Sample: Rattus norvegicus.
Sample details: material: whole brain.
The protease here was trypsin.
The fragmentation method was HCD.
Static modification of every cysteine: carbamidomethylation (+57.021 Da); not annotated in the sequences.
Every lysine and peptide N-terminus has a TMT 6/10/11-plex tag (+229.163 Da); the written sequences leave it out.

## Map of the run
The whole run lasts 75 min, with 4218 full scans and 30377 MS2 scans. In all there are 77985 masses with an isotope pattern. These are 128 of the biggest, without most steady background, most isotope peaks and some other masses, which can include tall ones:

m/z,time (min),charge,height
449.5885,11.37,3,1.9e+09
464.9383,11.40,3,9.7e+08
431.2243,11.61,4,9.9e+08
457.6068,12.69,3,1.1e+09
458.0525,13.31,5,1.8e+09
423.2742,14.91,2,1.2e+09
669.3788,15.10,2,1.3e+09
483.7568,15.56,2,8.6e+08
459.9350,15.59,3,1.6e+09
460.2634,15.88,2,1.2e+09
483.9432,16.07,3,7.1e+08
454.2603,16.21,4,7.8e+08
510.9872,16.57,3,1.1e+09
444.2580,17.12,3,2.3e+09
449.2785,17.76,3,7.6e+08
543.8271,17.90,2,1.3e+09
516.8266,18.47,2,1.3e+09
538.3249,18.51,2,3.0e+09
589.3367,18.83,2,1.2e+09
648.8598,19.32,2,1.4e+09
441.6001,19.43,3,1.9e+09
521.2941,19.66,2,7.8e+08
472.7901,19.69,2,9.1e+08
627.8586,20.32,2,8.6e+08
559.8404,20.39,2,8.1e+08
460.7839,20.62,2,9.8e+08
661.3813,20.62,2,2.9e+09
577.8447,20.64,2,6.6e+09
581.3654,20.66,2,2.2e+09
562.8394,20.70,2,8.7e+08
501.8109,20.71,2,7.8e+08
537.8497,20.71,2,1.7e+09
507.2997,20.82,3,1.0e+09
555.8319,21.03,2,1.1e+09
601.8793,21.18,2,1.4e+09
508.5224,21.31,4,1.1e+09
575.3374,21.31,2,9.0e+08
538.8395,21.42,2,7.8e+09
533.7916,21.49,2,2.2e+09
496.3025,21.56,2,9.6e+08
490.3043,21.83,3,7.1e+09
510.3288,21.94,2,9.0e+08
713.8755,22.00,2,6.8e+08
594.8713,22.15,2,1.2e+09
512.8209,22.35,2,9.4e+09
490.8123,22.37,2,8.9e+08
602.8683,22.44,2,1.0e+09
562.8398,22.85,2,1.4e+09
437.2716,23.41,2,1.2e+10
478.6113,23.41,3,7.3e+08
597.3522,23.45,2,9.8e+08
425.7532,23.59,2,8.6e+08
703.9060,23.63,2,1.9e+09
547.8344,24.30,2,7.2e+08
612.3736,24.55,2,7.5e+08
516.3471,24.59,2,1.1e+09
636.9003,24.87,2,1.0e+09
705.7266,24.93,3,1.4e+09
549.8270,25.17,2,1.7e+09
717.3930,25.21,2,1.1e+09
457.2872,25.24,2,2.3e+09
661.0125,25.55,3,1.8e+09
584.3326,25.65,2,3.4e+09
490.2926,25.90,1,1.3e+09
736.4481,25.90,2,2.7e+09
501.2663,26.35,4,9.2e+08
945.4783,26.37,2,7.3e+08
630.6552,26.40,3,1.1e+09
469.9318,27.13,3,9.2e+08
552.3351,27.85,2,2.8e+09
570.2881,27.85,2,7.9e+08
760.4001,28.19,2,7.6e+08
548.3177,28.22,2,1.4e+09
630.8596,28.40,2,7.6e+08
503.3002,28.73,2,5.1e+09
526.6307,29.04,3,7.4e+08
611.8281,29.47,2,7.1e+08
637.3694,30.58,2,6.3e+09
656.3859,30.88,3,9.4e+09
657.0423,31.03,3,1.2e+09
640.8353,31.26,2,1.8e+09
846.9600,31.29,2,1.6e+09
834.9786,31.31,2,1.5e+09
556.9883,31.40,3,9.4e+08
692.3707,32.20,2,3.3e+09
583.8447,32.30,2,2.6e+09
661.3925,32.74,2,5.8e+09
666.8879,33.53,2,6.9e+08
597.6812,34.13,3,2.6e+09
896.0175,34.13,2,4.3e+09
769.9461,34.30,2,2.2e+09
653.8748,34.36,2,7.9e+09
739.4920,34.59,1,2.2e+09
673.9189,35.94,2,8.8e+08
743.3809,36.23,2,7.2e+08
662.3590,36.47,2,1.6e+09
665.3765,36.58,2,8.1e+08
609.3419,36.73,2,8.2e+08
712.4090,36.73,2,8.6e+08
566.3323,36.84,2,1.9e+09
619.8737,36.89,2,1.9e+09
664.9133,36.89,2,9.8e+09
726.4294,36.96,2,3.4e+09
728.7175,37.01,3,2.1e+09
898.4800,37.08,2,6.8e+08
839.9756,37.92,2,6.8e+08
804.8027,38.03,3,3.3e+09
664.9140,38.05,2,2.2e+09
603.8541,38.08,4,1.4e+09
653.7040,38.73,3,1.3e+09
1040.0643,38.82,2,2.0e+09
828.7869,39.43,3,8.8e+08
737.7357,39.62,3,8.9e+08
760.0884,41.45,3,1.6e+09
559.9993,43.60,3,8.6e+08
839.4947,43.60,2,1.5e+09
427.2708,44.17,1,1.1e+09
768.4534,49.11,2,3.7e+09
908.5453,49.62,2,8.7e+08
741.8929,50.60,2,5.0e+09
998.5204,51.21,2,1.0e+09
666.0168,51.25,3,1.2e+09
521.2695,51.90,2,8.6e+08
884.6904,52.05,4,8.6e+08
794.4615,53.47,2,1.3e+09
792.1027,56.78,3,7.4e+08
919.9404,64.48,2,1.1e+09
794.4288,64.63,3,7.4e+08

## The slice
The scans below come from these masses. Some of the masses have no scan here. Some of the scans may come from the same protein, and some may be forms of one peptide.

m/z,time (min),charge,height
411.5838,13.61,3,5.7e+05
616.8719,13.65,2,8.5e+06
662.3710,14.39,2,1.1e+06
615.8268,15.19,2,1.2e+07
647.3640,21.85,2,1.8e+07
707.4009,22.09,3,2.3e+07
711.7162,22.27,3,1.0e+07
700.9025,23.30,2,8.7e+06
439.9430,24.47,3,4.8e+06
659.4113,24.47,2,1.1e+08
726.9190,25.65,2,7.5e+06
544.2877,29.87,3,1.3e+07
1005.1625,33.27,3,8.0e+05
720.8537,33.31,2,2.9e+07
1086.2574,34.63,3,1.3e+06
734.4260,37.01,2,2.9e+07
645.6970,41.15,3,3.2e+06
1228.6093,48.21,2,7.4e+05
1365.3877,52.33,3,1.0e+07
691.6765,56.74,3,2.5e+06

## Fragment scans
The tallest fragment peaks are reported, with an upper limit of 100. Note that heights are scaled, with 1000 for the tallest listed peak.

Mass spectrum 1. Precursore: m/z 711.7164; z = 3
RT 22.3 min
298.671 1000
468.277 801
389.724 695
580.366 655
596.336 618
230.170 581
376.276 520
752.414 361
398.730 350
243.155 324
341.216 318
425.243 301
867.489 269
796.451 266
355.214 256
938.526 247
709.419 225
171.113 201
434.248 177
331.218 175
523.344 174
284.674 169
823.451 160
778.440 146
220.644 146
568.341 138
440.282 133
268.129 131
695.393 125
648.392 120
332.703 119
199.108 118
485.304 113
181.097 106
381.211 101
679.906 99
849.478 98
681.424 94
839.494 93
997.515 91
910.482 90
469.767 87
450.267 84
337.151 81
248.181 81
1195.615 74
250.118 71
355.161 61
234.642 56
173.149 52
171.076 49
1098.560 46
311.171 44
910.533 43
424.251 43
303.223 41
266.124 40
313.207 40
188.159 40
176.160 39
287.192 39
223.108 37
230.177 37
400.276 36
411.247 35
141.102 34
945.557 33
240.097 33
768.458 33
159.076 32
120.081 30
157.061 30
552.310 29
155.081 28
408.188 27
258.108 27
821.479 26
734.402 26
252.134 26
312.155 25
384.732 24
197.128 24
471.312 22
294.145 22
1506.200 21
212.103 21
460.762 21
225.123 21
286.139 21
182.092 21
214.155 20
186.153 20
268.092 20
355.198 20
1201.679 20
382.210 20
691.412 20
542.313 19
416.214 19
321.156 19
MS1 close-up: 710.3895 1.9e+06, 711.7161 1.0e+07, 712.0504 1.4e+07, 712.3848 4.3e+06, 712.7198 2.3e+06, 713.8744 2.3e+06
Peaks accounted for:
- y1, 376.276
- y2, 523.344
- y3, 580.366
- y4, 695.393
- y5, 752.414
- y6, 823.451
- y7, 910.482
- y8, 997.515
- y9, 1098.560
- y10, 1195.615
- b1, 331.218
- b2, 468.277
- b2^2, 234.642
- b3, 596.336
- b3^2, 298.671
- b4, 709.419
- b4^2, 355.214
- b5, 796.451
- b5^2, 398.730
- b6, 867.489
- b6^2, 434.248
- b7, 938.526
- b7^2, 469.767
- y5-18, 734.402
- b2-18, 450.267
- b4-18, 691.412
- b5-18, 778.440
- b5-18^2, 389.724
- b6-18, 849.478
- b6-18^2, 425.243
- b7-18^2, 460.762
- a1, 303.223
- a2, 440.282
- a3, 568.341
- a4, 681.424
- a5, 768.458
- a6, 839.494
- a7, 910.533
- internal SA, 159.076
- internal PT-28, 171.113
- internal PT-18, 181.097
- internal PT, 199.108
- internal HQ, 266.124
- internal PTS-18, 268.129
- internal PTS, 286.139
- F immonium, 120.081
- tag ion, 230.170
Peptide matches:
1. THQISAAPTSSAGDGFK, probability 0.99
Protein: Sterol carrier protein 2 (Scp2, P11915)

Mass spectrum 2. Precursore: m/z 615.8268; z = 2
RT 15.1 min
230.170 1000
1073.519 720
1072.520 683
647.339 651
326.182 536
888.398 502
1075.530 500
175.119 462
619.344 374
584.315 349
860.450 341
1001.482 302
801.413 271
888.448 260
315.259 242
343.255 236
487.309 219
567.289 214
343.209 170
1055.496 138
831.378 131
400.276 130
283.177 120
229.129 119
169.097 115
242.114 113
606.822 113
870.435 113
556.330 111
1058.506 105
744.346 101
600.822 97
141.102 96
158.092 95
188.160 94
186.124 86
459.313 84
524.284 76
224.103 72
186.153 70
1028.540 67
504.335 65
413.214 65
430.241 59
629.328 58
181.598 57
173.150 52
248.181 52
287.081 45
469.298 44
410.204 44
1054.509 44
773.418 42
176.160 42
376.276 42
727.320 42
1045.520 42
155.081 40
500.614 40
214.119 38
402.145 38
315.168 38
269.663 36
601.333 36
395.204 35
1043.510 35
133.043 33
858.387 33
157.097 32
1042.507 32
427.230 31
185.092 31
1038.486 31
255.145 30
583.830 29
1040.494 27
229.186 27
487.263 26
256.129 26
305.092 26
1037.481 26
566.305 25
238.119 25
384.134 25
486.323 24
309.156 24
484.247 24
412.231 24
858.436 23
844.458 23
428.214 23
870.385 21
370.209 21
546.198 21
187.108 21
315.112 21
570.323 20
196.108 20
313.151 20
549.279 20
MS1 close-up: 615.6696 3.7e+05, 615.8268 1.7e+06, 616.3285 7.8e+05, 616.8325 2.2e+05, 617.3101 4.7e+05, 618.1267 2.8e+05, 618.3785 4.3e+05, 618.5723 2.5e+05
Peaks accounted for:
- y1, 175.119
- y3, 343.209
- y4, 430.241
- y5, 487.263
- y6, 584.315
- y7, 744.346
- y8, 831.378
- y9, 888.398
- b1, 343.255
- b2, 400.276
- b3, 487.309
- b4, 647.339
- b6, 801.413
- b7, 888.448
- y1-17, 158.092
- y2-17, 229.129
- y3-17, 326.182
- y4-18, 412.231
- y4-17, 413.214
- y6-18, 566.305
- y6-17, 567.289
- y7-17, 727.320
- y9-18, 870.385
- b3-18, 469.298
- b4-18, 629.328
- b7-18, 870.435
- a1, 315.259
- a3, 459.313
- a4, 619.344
- a6, 773.418
- a7, 860.450
- p-18^2, 606.822
- internal PA-28, 141.102
- internal PG, 155.081
- internal SP-28, 157.097
- internal PA, 169.097
- internal SP, 185.092
- internal PGS-18, 224.103
- internal SPA-18, 238.119
- internal PGS, 242.114
- internal SPA, 256.129
- internal GSC-18, 287.081
- internal GSC, 305.092
- internal GSPA, 313.151
- internal CPG, 315.112
- internal GSCP, 402.145
- internal PGSPA, 410.204
- C(cam) immonium, 133.043
- tag ion, 230.170
Peptide matches:
1. LGSCPGSPAR, probability 0.99
Protein: NAC alpha domain containing (Nacad, A0ABK0L8A8)

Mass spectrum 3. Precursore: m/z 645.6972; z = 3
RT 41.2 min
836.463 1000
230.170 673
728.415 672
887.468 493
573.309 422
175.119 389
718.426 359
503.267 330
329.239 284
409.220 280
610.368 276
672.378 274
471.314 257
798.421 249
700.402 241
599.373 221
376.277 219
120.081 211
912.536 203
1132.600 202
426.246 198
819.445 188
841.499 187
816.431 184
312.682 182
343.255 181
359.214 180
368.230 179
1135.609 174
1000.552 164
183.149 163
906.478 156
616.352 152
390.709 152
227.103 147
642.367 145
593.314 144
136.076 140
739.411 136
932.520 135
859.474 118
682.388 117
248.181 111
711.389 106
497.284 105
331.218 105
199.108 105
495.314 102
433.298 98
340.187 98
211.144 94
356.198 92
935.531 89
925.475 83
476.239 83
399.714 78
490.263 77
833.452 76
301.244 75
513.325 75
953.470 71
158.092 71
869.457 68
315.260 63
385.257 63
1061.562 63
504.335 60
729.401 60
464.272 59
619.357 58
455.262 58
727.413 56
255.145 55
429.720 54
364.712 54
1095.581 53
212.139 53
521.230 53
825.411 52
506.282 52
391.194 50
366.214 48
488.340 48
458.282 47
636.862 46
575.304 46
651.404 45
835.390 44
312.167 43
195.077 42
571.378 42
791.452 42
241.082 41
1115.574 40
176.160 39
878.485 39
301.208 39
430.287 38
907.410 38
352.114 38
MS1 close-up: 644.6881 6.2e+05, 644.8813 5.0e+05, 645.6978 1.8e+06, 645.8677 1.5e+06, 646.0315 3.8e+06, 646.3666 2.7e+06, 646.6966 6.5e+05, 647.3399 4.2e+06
Peaks accounted for:
- y1, 175.119
- y4, 426.246
- y5, 497.284
- y6, 610.368
- y7, 739.411
- y8, 836.463
- y9, 935.531
- b1, 329.239
- b3, 513.325
- b4, 642.367
- b5, 729.401
- b6, 816.431
- b7, 887.468
- b8, 1000.552
- y1-17, 158.092
- y2-17, 255.145
- y3-17, 312.167
- y4-17, 409.220
- y8-17, 819.445
- b3-18, 495.314
- b5-18, 711.389
- b6-18, 798.421
- b7-18, 869.457
- a1, 301.244
- a7, 859.474
- internal PEL, 340.187
- tag ion, 230.170
Peptide matches:
1. VPSESSALVPELAPGPR, probability 0.99
Protein: NAC alpha domain containing (Nacad, A0ABK0L8A8)
Probably mixed in: GTDIM[+15.9949]YTGTLDCWR, charge 3, m/z 645.30; its peaks: b3 503.267, y3 521.230, b4 616.352, y7 907.410

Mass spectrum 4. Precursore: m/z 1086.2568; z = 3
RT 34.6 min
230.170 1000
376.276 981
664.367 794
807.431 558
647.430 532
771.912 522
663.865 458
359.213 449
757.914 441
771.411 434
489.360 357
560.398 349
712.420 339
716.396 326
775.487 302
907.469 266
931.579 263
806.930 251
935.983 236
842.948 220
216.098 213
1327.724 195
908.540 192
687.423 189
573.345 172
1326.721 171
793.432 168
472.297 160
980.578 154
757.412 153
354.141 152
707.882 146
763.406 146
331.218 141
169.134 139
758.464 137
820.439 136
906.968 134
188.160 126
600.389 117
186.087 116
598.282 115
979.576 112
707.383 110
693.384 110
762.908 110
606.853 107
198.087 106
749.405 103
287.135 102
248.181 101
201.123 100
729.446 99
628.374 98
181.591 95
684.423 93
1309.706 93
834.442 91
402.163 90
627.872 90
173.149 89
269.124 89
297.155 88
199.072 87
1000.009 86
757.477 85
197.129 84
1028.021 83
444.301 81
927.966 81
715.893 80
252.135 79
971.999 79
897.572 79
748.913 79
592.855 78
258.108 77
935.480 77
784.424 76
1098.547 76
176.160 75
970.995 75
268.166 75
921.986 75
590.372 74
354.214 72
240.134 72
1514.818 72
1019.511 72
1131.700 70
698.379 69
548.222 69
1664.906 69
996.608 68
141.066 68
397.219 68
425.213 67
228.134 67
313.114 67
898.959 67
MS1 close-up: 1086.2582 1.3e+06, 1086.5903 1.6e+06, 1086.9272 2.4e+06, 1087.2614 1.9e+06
Peaks accounted for:
- y1, 376.276
- y2, 489.360
- y3, 560.398
- y4, 647.430
- y5, 775.487
- y7, 931.579
- y9, 1131.700
- b1, 359.213
- b2, 472.297
- b3, 573.345
- b4, 729.446
- b7, 996.608
- b10, 1326.721
- b10^2, 663.865
- b11^2, 707.383
- b12^2, 771.411
- b13^2, 806.930
- b15^2, 906.968
- b16^2, 935.480
- b17^2, 970.995
- b19^2, 1028.021
- y5-18, 757.477
- y5-17, 758.464
- b4-17, 712.420
- b6-17, 908.540
- b7-17, 979.576
- b10-17, 1309.706
- b11-18^2, 698.379
- b19-17^2, 1019.511
- b21-17^2, 1098.547
- a1, 331.218
- a2, 444.301
- internal PV-28, 169.134
- internal GAG, 186.087
- internal PV, 197.129
- internal SQ-18, 198.087
- internal SL, 201.123
- internal SQ, 216.098
- internal VQ, 228.134
- internal AEG, 258.108
- internal PVA, 268.166
- internal ASQ-18, 269.124
- internal ASQ, 287.135
- internal ASQD, 402.163
- internal PVASQD, 598.282
- tag ion, 230.170
- b11^2 13C, 707.882
- b12^2 13C, 771.912
- b15^2 13C, 907.469
- b10 13C, 1327.724
Peptide matches:
1. ELTRPVASQDSQAAEGAGGASLGVQSALK, probability 0.99
Protein: KN motif and ankyrin repeat domain-containing protein 2 (Kank2, D3ZD05)

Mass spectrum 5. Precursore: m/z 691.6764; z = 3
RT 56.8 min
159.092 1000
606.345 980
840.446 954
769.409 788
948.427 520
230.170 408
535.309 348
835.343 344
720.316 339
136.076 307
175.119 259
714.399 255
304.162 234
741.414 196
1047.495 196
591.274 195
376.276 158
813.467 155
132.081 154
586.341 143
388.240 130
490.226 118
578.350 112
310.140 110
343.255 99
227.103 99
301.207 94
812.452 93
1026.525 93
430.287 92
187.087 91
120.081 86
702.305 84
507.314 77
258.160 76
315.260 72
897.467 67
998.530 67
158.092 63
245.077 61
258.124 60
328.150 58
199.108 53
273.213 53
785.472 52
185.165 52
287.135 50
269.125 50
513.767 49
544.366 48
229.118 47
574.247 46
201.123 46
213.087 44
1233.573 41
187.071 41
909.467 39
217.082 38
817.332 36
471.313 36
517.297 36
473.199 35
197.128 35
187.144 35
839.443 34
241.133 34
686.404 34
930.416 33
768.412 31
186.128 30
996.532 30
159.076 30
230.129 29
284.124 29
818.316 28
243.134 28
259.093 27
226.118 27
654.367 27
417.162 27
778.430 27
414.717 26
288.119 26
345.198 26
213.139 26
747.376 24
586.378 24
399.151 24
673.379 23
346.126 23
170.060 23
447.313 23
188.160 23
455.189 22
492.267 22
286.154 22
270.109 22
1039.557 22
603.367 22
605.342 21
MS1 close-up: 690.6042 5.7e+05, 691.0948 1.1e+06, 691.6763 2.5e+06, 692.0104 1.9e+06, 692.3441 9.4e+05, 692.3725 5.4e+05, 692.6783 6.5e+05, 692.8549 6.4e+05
Peaks accounted for:
- y1, 175.119
- y2, 304.162
- y4, 490.226
- y5, 591.274
- y6, 720.316
- y7, 835.343
- y8, 948.427
- y9, 1047.495
- y10, 1233.573
- b1, 301.207
- b2, 388.240
- b3, 535.309
- b4, 606.345
- b5, 769.409
- b6, 840.446
- b7, 1026.525
- y1-17, 158.092
- y2-18, 286.154
- y2-17, 287.135
- y4-17, 473.199
- y5-17, 574.247
- y6-18, 702.305
- y7-18, 817.332
- y7-17, 818.316
- y8-18, 930.416
- b3-18, 517.297
- a1, 273.213
- a3, 507.314
- a4, 578.350
- a5, 741.414
- a6, 812.452
- a7, 998.530
- internal TG, 159.076
- internal GE, 187.071
- internal LD-28, 201.123
- internal DE-28, 217.082
- internal LD, 229.118
- internal AW-28, 230.129
- internal DE, 245.077
- internal AW, 258.124
- internal EE, 259.093
- internal ETG-18, 270.109
- internal ETG, 288.119
- internal DET, 346.126
- internal ETGE, 417.162
- F immonium, 120.081
- Y immonium, 136.076
- W immonium, 159.092
- tag ion, 230.170
Peptide matches:
1. ASFAYAWVLDETGEER, probability 0.99
Protein: HBS1-like protein (Hbs1l, Q6AXM7)

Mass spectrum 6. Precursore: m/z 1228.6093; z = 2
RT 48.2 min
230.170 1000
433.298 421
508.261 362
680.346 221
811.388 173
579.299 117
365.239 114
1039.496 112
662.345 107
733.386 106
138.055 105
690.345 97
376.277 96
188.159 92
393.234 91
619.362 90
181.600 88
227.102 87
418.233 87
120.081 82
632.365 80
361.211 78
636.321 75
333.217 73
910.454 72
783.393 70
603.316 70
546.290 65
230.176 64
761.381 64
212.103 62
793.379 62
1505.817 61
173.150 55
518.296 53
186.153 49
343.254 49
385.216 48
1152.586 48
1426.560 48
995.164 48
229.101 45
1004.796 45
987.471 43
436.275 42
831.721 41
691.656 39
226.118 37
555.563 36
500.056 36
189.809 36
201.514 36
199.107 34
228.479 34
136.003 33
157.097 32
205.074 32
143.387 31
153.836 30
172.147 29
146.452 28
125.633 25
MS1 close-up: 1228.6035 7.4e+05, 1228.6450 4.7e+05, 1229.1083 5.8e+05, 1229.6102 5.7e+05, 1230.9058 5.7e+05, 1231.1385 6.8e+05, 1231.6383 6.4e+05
Peaks accounted for:
- y1, 376.277
- y2, 433.298
- y4, 619.362
- b1, 393.234
- b2, 508.261
- b3, 579.299
- b4, 680.346
- b5, 811.388
- b6, 910.454
- b7, 1039.496
- b8, 1152.586
- b5-18, 793.379
- a1, 365.239
- a5, 783.393
- tag ion, 230.170
Peptide matches:
1. YDATMVEINPMVEDADGK, probability 0.99
Protein: Succinate--CoA ligase [ADP-forming] subunit beta, mitochondrial (Sucla2, A0A8I6A1U8)

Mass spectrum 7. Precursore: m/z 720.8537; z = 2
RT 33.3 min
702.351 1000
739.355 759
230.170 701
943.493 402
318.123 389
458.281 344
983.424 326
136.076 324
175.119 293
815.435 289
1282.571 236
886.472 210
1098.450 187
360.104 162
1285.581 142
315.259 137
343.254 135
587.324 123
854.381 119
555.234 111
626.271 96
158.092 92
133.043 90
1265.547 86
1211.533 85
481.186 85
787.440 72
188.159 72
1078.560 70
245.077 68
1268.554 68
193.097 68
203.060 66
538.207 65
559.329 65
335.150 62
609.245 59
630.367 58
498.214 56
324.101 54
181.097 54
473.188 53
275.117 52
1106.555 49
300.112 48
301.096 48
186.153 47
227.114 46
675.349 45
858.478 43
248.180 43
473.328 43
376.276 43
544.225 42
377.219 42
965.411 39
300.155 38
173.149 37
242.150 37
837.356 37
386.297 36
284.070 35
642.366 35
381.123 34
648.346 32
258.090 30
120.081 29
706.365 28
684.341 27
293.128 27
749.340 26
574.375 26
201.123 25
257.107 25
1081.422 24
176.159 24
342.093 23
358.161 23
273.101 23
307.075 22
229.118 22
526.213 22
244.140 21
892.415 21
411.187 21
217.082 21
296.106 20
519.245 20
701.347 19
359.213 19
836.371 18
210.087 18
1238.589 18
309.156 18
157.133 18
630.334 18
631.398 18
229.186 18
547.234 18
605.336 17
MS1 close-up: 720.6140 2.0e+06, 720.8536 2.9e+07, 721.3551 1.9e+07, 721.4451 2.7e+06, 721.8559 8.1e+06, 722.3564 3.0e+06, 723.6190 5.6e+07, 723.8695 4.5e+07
Peaks accounted for:
- y1, 175.119
- y2, 335.150
- y3, 498.214
- y4, 555.234
- y5, 626.271
- y6, 739.355
- y7, 854.381
- y8, 983.424
- y9, 1098.450
- b1, 343.254
- b2, 458.281
- b3, 587.324
- b4, 702.351
- b5, 815.435
- b6, 886.472
- b7, 943.493
- b8, 1106.555
- y1-17, 158.092
- y2-17, 318.123
- y3-17, 481.186
- y4-17, 538.207
- y5-17, 609.245
- y7-18, 836.371
- y7-17, 837.356
- y8-18, 965.411
- y9-17, 1081.422
- b4-18, 684.341
- a1, 315.259
- a3, 559.329
- a5, 787.440
- a6, 858.478
- a8, 1078.560
- internal DL-28, 201.123
- internal DE-28, 217.082
- internal DL, 229.118
- internal LAG, 242.150
- internal DE, 245.077
- internal YC-28, 296.106
- internal DLA, 300.155
- internal YC, 324.101
- internal DED-18, 342.093
- internal EDL, 358.161
- internal DED, 360.104
- internal GYC, 381.123
- internal DEDL, 473.188
- C(cam) immonium, 133.043
- Y immonium, 136.076
- tag ion, 230.170
Peptide matches:
1. LDEDLAGYCR, probability 0.99
Protein: 2',3'-cyclic-nucleotide 3'-phosphodiesterase (Cnp, P13233)

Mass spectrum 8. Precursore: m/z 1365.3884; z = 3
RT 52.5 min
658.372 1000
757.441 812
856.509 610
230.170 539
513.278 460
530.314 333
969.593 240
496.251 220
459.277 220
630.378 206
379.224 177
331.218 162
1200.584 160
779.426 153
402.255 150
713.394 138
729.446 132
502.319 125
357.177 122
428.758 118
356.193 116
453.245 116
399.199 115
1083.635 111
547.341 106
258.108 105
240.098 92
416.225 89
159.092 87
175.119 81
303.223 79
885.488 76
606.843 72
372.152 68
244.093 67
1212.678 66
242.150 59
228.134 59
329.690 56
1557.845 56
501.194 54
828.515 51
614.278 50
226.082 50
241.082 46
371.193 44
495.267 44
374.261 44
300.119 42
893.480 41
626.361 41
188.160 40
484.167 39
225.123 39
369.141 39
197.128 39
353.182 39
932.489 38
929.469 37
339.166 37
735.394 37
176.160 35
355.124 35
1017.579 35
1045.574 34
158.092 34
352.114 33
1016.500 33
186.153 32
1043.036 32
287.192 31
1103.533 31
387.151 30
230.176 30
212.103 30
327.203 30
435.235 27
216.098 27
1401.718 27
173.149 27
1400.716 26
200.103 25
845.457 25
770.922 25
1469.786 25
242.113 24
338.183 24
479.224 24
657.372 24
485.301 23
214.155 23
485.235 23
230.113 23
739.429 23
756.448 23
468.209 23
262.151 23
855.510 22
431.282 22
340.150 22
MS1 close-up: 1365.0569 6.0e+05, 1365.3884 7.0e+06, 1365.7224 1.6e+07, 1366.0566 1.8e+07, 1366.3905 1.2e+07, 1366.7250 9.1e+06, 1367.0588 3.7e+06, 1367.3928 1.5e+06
Peaks accounted for:
- y1, 175.119
- y2, 262.151
- y4, 416.225
- y5, 513.278
- y6, 626.361
- y7, 713.394
- y9, 929.469
- y10, 1016.500
- y11, 1103.533
- y12, 1200.584
- y13, 1557.845
- y13^2, 779.426
- y15^2, 893.480
- y18^2, 1043.036
- b1, 331.218
- b2, 402.255
- b3, 459.277
- b4, 530.314
- b5, 658.372
- b6, 757.441
- b7, 856.509
- b8, 969.593
- b9, 1083.635
- b10, 1212.678
- b12, 1469.786
- y1-17, 158.092
- y4-17, 399.199
- y4-17^2, 200.103
- y5-18, 495.267
- y5-17, 496.251
- b6-18, 739.429
- a1, 303.223
- a2, 374.261
- a3, 431.282
- a4, 502.319
- a5, 630.378
- a6, 729.446
- a7, 828.515
- internal LQ-28, 214.155
- internal NE-28, 216.098
- internal NE-18, 226.082
- internal QV, 228.134
- internal EQ-28, 230.113
- internal EQ-18, 240.098
- internal PGS, 242.113
- internal LQ, 242.150
- internal NE, 244.093
- internal EQ, 258.108
- internal PSD, 300.119
- internal QVV, 327.203
- internal PPGS, 339.166
- internal QEL-18, 353.182
- internal GAQV, 356.193
- internal LNE, 357.177
- internal EQE-18, 369.141
- internal QEL, 371.193
- internal NEQ, 372.152
- internal EQE, 387.151
- internal LNEQ, 485.235
- internal NEQE, 501.194
- internal PSDLDK, 885.488
- W immonium, 159.092
- tag ion, 230.170
Peptide matches:
1. TAGAQVVLNEQELQLWPSDLDKPSSSESLPPGSR, probability 0.99
Protein: 2',3'-cyclic-nucleotide 3'-phosphodiesterase (Cnp, P13233)

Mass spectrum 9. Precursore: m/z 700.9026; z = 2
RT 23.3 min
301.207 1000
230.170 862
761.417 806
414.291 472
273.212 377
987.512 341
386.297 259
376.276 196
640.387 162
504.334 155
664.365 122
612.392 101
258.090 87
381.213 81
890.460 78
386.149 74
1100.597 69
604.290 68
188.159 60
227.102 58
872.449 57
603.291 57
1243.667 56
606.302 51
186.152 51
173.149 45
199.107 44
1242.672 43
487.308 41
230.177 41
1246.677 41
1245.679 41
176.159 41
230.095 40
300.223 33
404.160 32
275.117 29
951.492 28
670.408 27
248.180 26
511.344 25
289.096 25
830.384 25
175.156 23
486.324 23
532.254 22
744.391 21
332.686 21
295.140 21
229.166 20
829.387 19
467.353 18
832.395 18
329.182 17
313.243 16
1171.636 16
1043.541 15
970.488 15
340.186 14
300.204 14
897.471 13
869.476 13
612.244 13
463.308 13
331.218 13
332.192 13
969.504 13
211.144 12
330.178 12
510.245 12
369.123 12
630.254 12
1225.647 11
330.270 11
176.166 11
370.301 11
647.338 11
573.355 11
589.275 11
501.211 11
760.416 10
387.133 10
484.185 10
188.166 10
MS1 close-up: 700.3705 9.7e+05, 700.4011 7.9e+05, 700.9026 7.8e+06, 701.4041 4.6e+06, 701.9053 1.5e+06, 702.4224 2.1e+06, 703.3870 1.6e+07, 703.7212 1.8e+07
Peaks accounted for:
- y1, 376.276
- y2, 504.334
- y3, 664.365
- y4, 761.417
- y4^2, 381.213
- y5, 890.460
- y6, 987.512
- y7, 1100.597
- b1, 301.207
- b2, 414.291
- b3, 511.344
- b4, 640.387
- b6, 897.471
- y2-18, 486.324
- y2-17, 487.308
- y3-17, 647.338
- y4-17, 744.391
- y5-18, 872.449
- y6-18, 969.504
- y6-17, 970.488
- a1, 273.212
- a2, 386.297
- a4, 612.392
- a6, 869.476
- internal PE-28, 199.107
- internal LP, 211.144
- internal PE, 227.102
- internal PC-28, 230.095
- internal PC, 258.090
- internal CQ, 289.096
- internal LPE, 340.186
- internal EPC-18, 369.123
- internal PCQ, 386.149
- internal EPC, 387.133
- internal PEPC, 484.185
- internal PEPCQ, 612.244
- tag ion, 230.170
Peptide matches:
1. ALPEPCQK, probability 0.99
Protein: NAC alpha domain containing (Nacad, A0ABK0L8A8)

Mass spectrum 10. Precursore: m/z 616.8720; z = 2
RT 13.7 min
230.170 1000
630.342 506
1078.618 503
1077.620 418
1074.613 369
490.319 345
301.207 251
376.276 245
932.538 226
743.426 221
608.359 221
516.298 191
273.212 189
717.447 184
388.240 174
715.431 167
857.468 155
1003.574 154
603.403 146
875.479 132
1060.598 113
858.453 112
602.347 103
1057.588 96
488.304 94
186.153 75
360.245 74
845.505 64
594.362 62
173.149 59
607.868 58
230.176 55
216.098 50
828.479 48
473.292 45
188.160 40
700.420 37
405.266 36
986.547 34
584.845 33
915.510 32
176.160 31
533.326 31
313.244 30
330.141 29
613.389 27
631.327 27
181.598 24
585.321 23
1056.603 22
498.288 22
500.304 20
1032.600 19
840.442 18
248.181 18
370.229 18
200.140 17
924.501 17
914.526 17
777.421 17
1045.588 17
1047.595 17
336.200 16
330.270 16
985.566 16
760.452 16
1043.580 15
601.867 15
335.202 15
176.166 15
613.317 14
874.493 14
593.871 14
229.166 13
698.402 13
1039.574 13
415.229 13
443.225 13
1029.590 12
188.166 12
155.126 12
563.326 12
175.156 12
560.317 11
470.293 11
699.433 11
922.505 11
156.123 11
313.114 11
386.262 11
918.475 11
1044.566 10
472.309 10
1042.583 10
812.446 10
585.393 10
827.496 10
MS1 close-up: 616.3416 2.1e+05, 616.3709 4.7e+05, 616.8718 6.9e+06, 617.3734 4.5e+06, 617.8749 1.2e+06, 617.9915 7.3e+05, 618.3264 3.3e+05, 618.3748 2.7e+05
Peaks accounted for:
- y1, 376.276
- y2, 490.319
- y3, 603.403
- y4, 717.447
- y5, 845.505
- y6, 932.538
- b1, 301.207
- b2, 388.240
- b3, 516.298
- b4, 630.342
- b5, 743.426
- b6, 857.468
- y2-18, 472.309
- y2-17, 473.292
- y3-18, 585.393
- y4-18, 699.433
- y4-17, 700.420
- y5-17, 828.479
- y6-18, 914.526
- y6-17, 915.510
- b2-18, 370.229
- b3-18, 498.288
- b4-17, 613.317
- b6-17, 840.442
- a1, 273.212
- a2, 360.245
- a3, 488.304
- a4, 602.347
- a5, 715.431
- p-18^2, 607.868
- p-17^2, 608.359
- internal SQ, 216.098
- internal SQN, 330.141
- internal SQNI, 443.225
- tag ion, 230.170
Peptide matches:
1. ASQNINK, probability 0.99
Protein: Ig-like domain-containing protein (A0ABK0L1F1)

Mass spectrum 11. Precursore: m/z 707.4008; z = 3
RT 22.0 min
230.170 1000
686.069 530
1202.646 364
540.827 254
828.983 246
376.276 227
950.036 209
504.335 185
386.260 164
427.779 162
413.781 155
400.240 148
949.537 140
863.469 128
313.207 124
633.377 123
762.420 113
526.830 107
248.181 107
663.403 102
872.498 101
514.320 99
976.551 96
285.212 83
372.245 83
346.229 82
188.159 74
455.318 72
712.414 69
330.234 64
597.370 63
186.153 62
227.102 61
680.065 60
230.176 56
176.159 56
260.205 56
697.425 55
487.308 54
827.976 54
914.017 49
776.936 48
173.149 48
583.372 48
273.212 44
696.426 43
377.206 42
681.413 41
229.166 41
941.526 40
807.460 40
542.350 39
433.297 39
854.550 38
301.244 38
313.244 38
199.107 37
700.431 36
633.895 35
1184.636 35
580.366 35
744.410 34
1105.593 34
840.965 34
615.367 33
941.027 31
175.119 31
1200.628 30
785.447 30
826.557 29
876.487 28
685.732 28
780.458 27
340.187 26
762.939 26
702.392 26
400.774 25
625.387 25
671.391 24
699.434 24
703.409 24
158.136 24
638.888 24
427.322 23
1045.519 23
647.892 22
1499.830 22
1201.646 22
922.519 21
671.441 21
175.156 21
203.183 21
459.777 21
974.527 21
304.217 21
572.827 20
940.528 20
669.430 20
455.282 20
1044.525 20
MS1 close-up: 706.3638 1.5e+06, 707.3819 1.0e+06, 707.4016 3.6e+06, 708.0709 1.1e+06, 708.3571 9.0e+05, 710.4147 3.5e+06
Peaks accounted for:
- y1, 376.276
- y2, 504.335
- y3, 633.377
- y4, 762.420
- y5, 863.469
- y6, 976.551
- y7, 1105.593
- y8, 1202.646
- y9^2, 780.458
- y10^2, 828.983
- y11^2, 872.498
- b1, 377.206
- b4^2, 459.777
- b6^2, 572.827
- b9^2, 744.410
- y2-17, 487.308
- y3-18, 615.367
- y8-18, 1184.636
- b2-64, 400.240
- b4-64, 854.550
- p-64^3, 686.069
- internal PEL, 340.187
- internal SPK, 542.350
- internal PKPE, 681.413
- tag ion, 230.170
Peptide matches:
1. M[+15.9949]SPKPELTEEQK, probability 0.99
Protein: Centrin 2 (Cetn2, G3V9W0)

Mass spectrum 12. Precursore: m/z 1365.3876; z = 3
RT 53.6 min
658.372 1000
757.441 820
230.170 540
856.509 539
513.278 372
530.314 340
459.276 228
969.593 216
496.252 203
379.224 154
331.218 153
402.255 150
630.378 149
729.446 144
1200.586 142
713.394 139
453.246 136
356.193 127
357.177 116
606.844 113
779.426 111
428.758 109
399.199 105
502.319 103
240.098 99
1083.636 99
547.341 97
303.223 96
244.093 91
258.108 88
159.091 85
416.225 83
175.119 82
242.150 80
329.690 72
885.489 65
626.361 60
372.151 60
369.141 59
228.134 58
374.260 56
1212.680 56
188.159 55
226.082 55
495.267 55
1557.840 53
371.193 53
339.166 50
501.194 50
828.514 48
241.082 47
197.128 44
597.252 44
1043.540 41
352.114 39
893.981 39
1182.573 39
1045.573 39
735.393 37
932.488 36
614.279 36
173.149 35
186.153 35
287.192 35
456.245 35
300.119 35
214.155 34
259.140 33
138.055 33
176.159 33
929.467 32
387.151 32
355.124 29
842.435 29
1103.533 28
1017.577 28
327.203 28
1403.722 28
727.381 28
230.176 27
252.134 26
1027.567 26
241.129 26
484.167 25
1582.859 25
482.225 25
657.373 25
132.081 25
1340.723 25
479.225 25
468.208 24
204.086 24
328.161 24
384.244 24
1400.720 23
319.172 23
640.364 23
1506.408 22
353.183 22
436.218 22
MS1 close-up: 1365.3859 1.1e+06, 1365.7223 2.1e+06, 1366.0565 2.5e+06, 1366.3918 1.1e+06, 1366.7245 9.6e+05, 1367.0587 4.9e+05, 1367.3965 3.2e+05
The same precursor as scan 8. The peaks in common include that scan's y5, y6, y7, y9, y11, y12, y13 and y13^2.
Peaks accounted for:
- y1, 175.119
- y3, 319.172
- y4, 416.225
- y5, 513.278
- y6, 626.361
- y7, 713.394
- y8, 842.435
- y9, 929.467
- y11, 1103.533
- y12, 1200.586
- y13, 1557.840
- y13^2, 779.426
- b1, 331.218
- b2, 402.255
- b3, 459.276
- b4, 530.314
- b5, 658.372
- b6, 757.441
- b7, 856.509
- b8, 969.593
- b9, 1083.636
- b10, 1212.680
- b13, 1582.859
- y4-17, 399.199
- y5-18, 495.267
- y5-17, 496.252
- y12-18, 1182.573
- b2-18, 384.244
- b5-18, 640.364
- a1, 303.223
- a2, 374.260
- a4, 502.319
- a5, 630.378
- a6, 729.446
- a7, 828.514
- internal LQ-28, 214.155
- internal NE-18, 226.082
- internal QV, 228.134
- internal EQ-18, 240.098
- internal LQ, 242.150
- internal NE, 244.093
- internal PPG, 252.134
- internal EQ, 258.108
- internal PSD, 300.119
- internal QVV, 327.203
- internal AGAQ, 328.161
- internal PPGS, 339.166
- internal QEL-18, 353.183
- internal GAQV, 356.193
- internal LNE, 357.177
- internal EQE-18, 369.141
- internal QEL, 371.193
- internal NEQ, 372.151
- internal EQE, 387.151
- internal VLNE, 456.245
- internal NEQE, 501.194
- internal DKPS, 657.373
- internal PSDLDK, 885.489
- W immonium, 159.091
- tag ion, 230.170
Peptide matches:
1. TAGAQVVLNEQELQLWPSDLDKPSSSESLPPGSR, probability 0.99
Protein: 2',3'-cyclic-nucleotide 3'-phosphodiesterase (Cnp, P13233)

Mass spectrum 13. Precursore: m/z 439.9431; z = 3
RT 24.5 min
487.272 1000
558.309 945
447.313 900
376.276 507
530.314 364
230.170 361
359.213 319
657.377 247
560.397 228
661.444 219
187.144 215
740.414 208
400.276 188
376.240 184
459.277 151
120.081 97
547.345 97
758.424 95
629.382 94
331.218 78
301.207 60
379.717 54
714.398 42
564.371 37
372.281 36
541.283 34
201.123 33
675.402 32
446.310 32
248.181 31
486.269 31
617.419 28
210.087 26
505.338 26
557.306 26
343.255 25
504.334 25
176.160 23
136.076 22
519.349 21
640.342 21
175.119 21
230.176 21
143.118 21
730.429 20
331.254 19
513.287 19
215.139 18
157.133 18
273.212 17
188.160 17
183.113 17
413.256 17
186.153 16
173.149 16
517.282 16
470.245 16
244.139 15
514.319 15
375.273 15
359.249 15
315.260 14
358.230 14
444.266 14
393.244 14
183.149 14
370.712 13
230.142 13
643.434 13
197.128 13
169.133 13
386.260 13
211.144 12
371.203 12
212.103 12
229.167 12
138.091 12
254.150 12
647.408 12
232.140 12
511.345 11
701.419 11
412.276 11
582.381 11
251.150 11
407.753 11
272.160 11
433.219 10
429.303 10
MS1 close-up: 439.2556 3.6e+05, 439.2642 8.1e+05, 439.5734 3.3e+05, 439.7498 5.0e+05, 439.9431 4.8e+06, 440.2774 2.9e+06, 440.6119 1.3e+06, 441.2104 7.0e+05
Peaks accounted for:
- y1, 376.276
- y2, 447.313
- y3, 560.397
- y4, 661.444
- b1, 359.213
- b2, 487.272
- b3, 558.309
- b4, 657.377
- b5, 758.424
- y1-17, 359.249
- y2-18, 429.303
- y4-18, 643.434
- b2-17, 470.245
- b3-17, 541.283
- b5-18, 740.414
- a1, 331.218
- a2, 459.277
- a3, 530.314
- a4, 629.382
- a5, 730.429
- internal VT-18, 183.113
- internal TL-28, 187.144
- internal TL-18, 197.128
- internal VT, 201.123
- internal TL, 215.139
- internal AVT-18, 254.150
- internal AVT, 272.160
- tag ion, 230.170
Peptide matches:
1. EQAVTLAK, probability 0.99
Protein: Succinate--CoA ligase [ADP-forming] subunit beta, mitochondrial (Sucla2, A0A8I6A1U8)

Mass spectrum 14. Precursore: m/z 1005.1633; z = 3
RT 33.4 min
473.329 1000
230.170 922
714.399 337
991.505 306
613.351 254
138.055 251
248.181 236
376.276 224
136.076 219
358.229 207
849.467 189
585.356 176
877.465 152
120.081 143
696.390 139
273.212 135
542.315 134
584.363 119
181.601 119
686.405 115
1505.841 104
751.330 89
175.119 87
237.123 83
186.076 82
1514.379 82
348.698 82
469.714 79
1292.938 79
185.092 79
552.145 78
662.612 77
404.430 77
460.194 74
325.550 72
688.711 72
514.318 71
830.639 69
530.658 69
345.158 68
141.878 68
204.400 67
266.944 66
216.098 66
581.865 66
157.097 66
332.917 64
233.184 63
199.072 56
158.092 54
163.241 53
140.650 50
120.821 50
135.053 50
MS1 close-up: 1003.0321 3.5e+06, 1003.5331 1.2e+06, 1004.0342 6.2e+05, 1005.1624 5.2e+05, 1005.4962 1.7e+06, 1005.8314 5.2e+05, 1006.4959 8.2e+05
Peaks accounted for:
- y1, 376.276
- y2, 473.329
- b2, 358.229
- b4, 542.315
- b5, 613.351
- b6, 714.399
- b7, 877.465
- b8, 991.505
- y3-17, 584.363
- b6-18, 696.390
- a1, 273.212
- a4, 514.318
- a5, 585.356
- a6, 686.405
- a7, 849.467
- internal PS-28, 157.097
- internal PS, 185.092
- internal QS, 216.098
- F immonium, 120.081
- Y immonium, 136.076
- tag ion, 230.170
Peptide matches:
1. AGPSATYNFTQSPSANEMTNNQPK, probability 0.90
Protein: Melanoma-associated antigen D1 (Maged1, Q9ES73)

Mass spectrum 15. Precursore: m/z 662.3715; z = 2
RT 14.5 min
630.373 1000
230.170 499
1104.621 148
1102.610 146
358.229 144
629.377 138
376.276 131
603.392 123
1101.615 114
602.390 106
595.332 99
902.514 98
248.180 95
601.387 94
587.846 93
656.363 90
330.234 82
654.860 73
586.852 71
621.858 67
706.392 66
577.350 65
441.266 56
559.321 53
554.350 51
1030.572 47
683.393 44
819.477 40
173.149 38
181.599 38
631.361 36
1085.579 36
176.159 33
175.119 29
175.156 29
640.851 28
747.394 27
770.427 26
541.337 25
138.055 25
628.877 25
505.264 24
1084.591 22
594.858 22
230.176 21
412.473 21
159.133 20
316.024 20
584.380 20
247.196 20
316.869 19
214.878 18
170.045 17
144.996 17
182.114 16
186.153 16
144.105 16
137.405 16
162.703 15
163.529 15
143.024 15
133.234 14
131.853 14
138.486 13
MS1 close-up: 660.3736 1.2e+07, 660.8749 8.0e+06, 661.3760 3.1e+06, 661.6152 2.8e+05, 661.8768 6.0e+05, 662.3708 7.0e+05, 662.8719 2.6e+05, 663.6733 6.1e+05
Peaks accounted for:
- y1, 376.276
- y3, 577.350
- y4, 706.392
- y5, 819.477
- b1, 358.229
- b2, 505.264
- b4, 747.394
- y6-64, 902.514
- b2-64, 441.266
- b3-64, 554.350
- b4-64, 683.393
- b5-64, 770.427
- a1, 330.234
- p-64^2, 630.373
- tag ion, 230.170
Peptide matches:
1. QM[+15.9949]LESNK, probability 0.75
Protein: AP-3 complex subunit beta (Ap3b1, A0ABK0LIE5), if the peptide is right

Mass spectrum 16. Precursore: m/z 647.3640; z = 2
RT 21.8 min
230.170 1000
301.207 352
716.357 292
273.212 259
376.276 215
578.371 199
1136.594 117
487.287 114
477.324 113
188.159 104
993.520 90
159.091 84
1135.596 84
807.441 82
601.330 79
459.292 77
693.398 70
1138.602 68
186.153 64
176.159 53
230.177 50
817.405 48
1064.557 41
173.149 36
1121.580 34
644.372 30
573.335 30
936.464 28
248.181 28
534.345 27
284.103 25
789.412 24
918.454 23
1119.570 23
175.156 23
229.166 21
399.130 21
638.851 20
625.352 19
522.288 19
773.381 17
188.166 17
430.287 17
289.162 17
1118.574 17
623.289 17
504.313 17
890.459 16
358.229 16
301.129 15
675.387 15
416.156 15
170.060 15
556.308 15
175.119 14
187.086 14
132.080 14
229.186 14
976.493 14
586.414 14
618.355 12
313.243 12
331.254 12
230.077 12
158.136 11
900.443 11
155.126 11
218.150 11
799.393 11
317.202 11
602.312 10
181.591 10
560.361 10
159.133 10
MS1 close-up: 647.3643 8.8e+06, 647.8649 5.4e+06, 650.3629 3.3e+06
Peaks accounted for:
- y1, 376.276
- y2, 477.324
- y3, 578.371
- y4, 693.398
- y5, 807.441
- y6, 993.520
- b1, 301.207
- b2, 487.287
- b3, 601.330
- b4, 716.357
- b5, 817.405
- b6, 918.454
- y3-18, 560.361
- y4-18, 675.387
- y6-17, 976.493
- b5-18, 799.393
- b6-18, 900.443
- a1, 273.212
- a2, 459.292
- a3, 573.335
- a5, 789.412
- a6, 890.459
- p-17^2, 638.851
- internal ND, 230.077
- internal WN, 301.129
- internal WND, 416.156
- W immonium, 159.091
- tag ion, 230.170
Peptide matches:
1. AWNDTTK, probability 0.99
Protein: Melanoma-associated antigen D1 (Maged1, Q9ES73)

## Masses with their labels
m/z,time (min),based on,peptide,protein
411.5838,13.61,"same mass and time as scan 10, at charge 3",ASQNINK,Ig-like domain-containing protein (A0ABK0L1F1)
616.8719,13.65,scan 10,ASQNINK,Ig-like domain-containing protein (A0ABK0L1F1)
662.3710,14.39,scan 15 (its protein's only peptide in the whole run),QM[+15.9949]LESNK (uncertain),"Ap3b1, if the peptide is right (rests on one peptide)"
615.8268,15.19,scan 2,LGSCPGSPAR,Nacad
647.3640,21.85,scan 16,AWNDTTK,Maged1
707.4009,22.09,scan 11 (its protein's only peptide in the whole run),M[+15.9949]SPKPELTEEQK,Cetn2 (rests on one peptide)
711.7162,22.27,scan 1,THQISAAPTSSAGDGFK,Scp2
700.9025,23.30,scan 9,ALPEPCQK,Nacad
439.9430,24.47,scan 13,EQAVTLAK,Sucla2
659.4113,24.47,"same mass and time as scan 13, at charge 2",EQAVTLAK,Sucla2
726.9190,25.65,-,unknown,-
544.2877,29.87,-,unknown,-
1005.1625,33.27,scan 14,AGPSATYNFTQSPSANEMTNNQPK,Maged1
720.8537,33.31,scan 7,LDEDLAGYCR,Cnp
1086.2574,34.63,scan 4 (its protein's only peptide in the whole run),ELTRPVASQDSQAAEGAGGASLGVQSALK,Kank2 (rests on one peptide)
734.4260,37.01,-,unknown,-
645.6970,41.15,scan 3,VPSESSALVPELAPGPR,Nacad
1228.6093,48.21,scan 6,YDATMVEINPMVEDADGK,Sucla2
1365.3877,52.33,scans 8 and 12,TAGAQVVLNEQELQLWPSDLDKPSSSESLPPGSR,Cnp
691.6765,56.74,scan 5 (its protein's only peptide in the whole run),ASFAYAWVLDETGEER,Hbs1l (rests on one peptide)

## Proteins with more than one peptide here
- Scans 2, 3 and 9: 3 peptides of NAC alpha domain containing (Nacad, A0ABK0L8A8). These scans cover residues 567-574, 1265-1274 and 1595-1611 of its 1670 residues.
- Scans 6 and 13: 2 peptides of Succinate--CoA ligase [ADP-forming] subunit beta, mitochondrial (Sucla2, A0A8I6A1U8). These scans cover residues 219-226 and 252-269 of its 451 residues.
- Scans 7, 8 and 12: 2 peptides of 2',3'-cyclic-nucleotide 3'-phosphodiesterase (Cnp, P13233). These scans cover residues 103-112 and 294-327 of its 420 residues.
- Scans 14 and 16: 2 peptides of Melanoma-associated antigen D1 (Maged1, Q9ES73). These scans cover residues 157-180 and 184-190 of its 775 residues.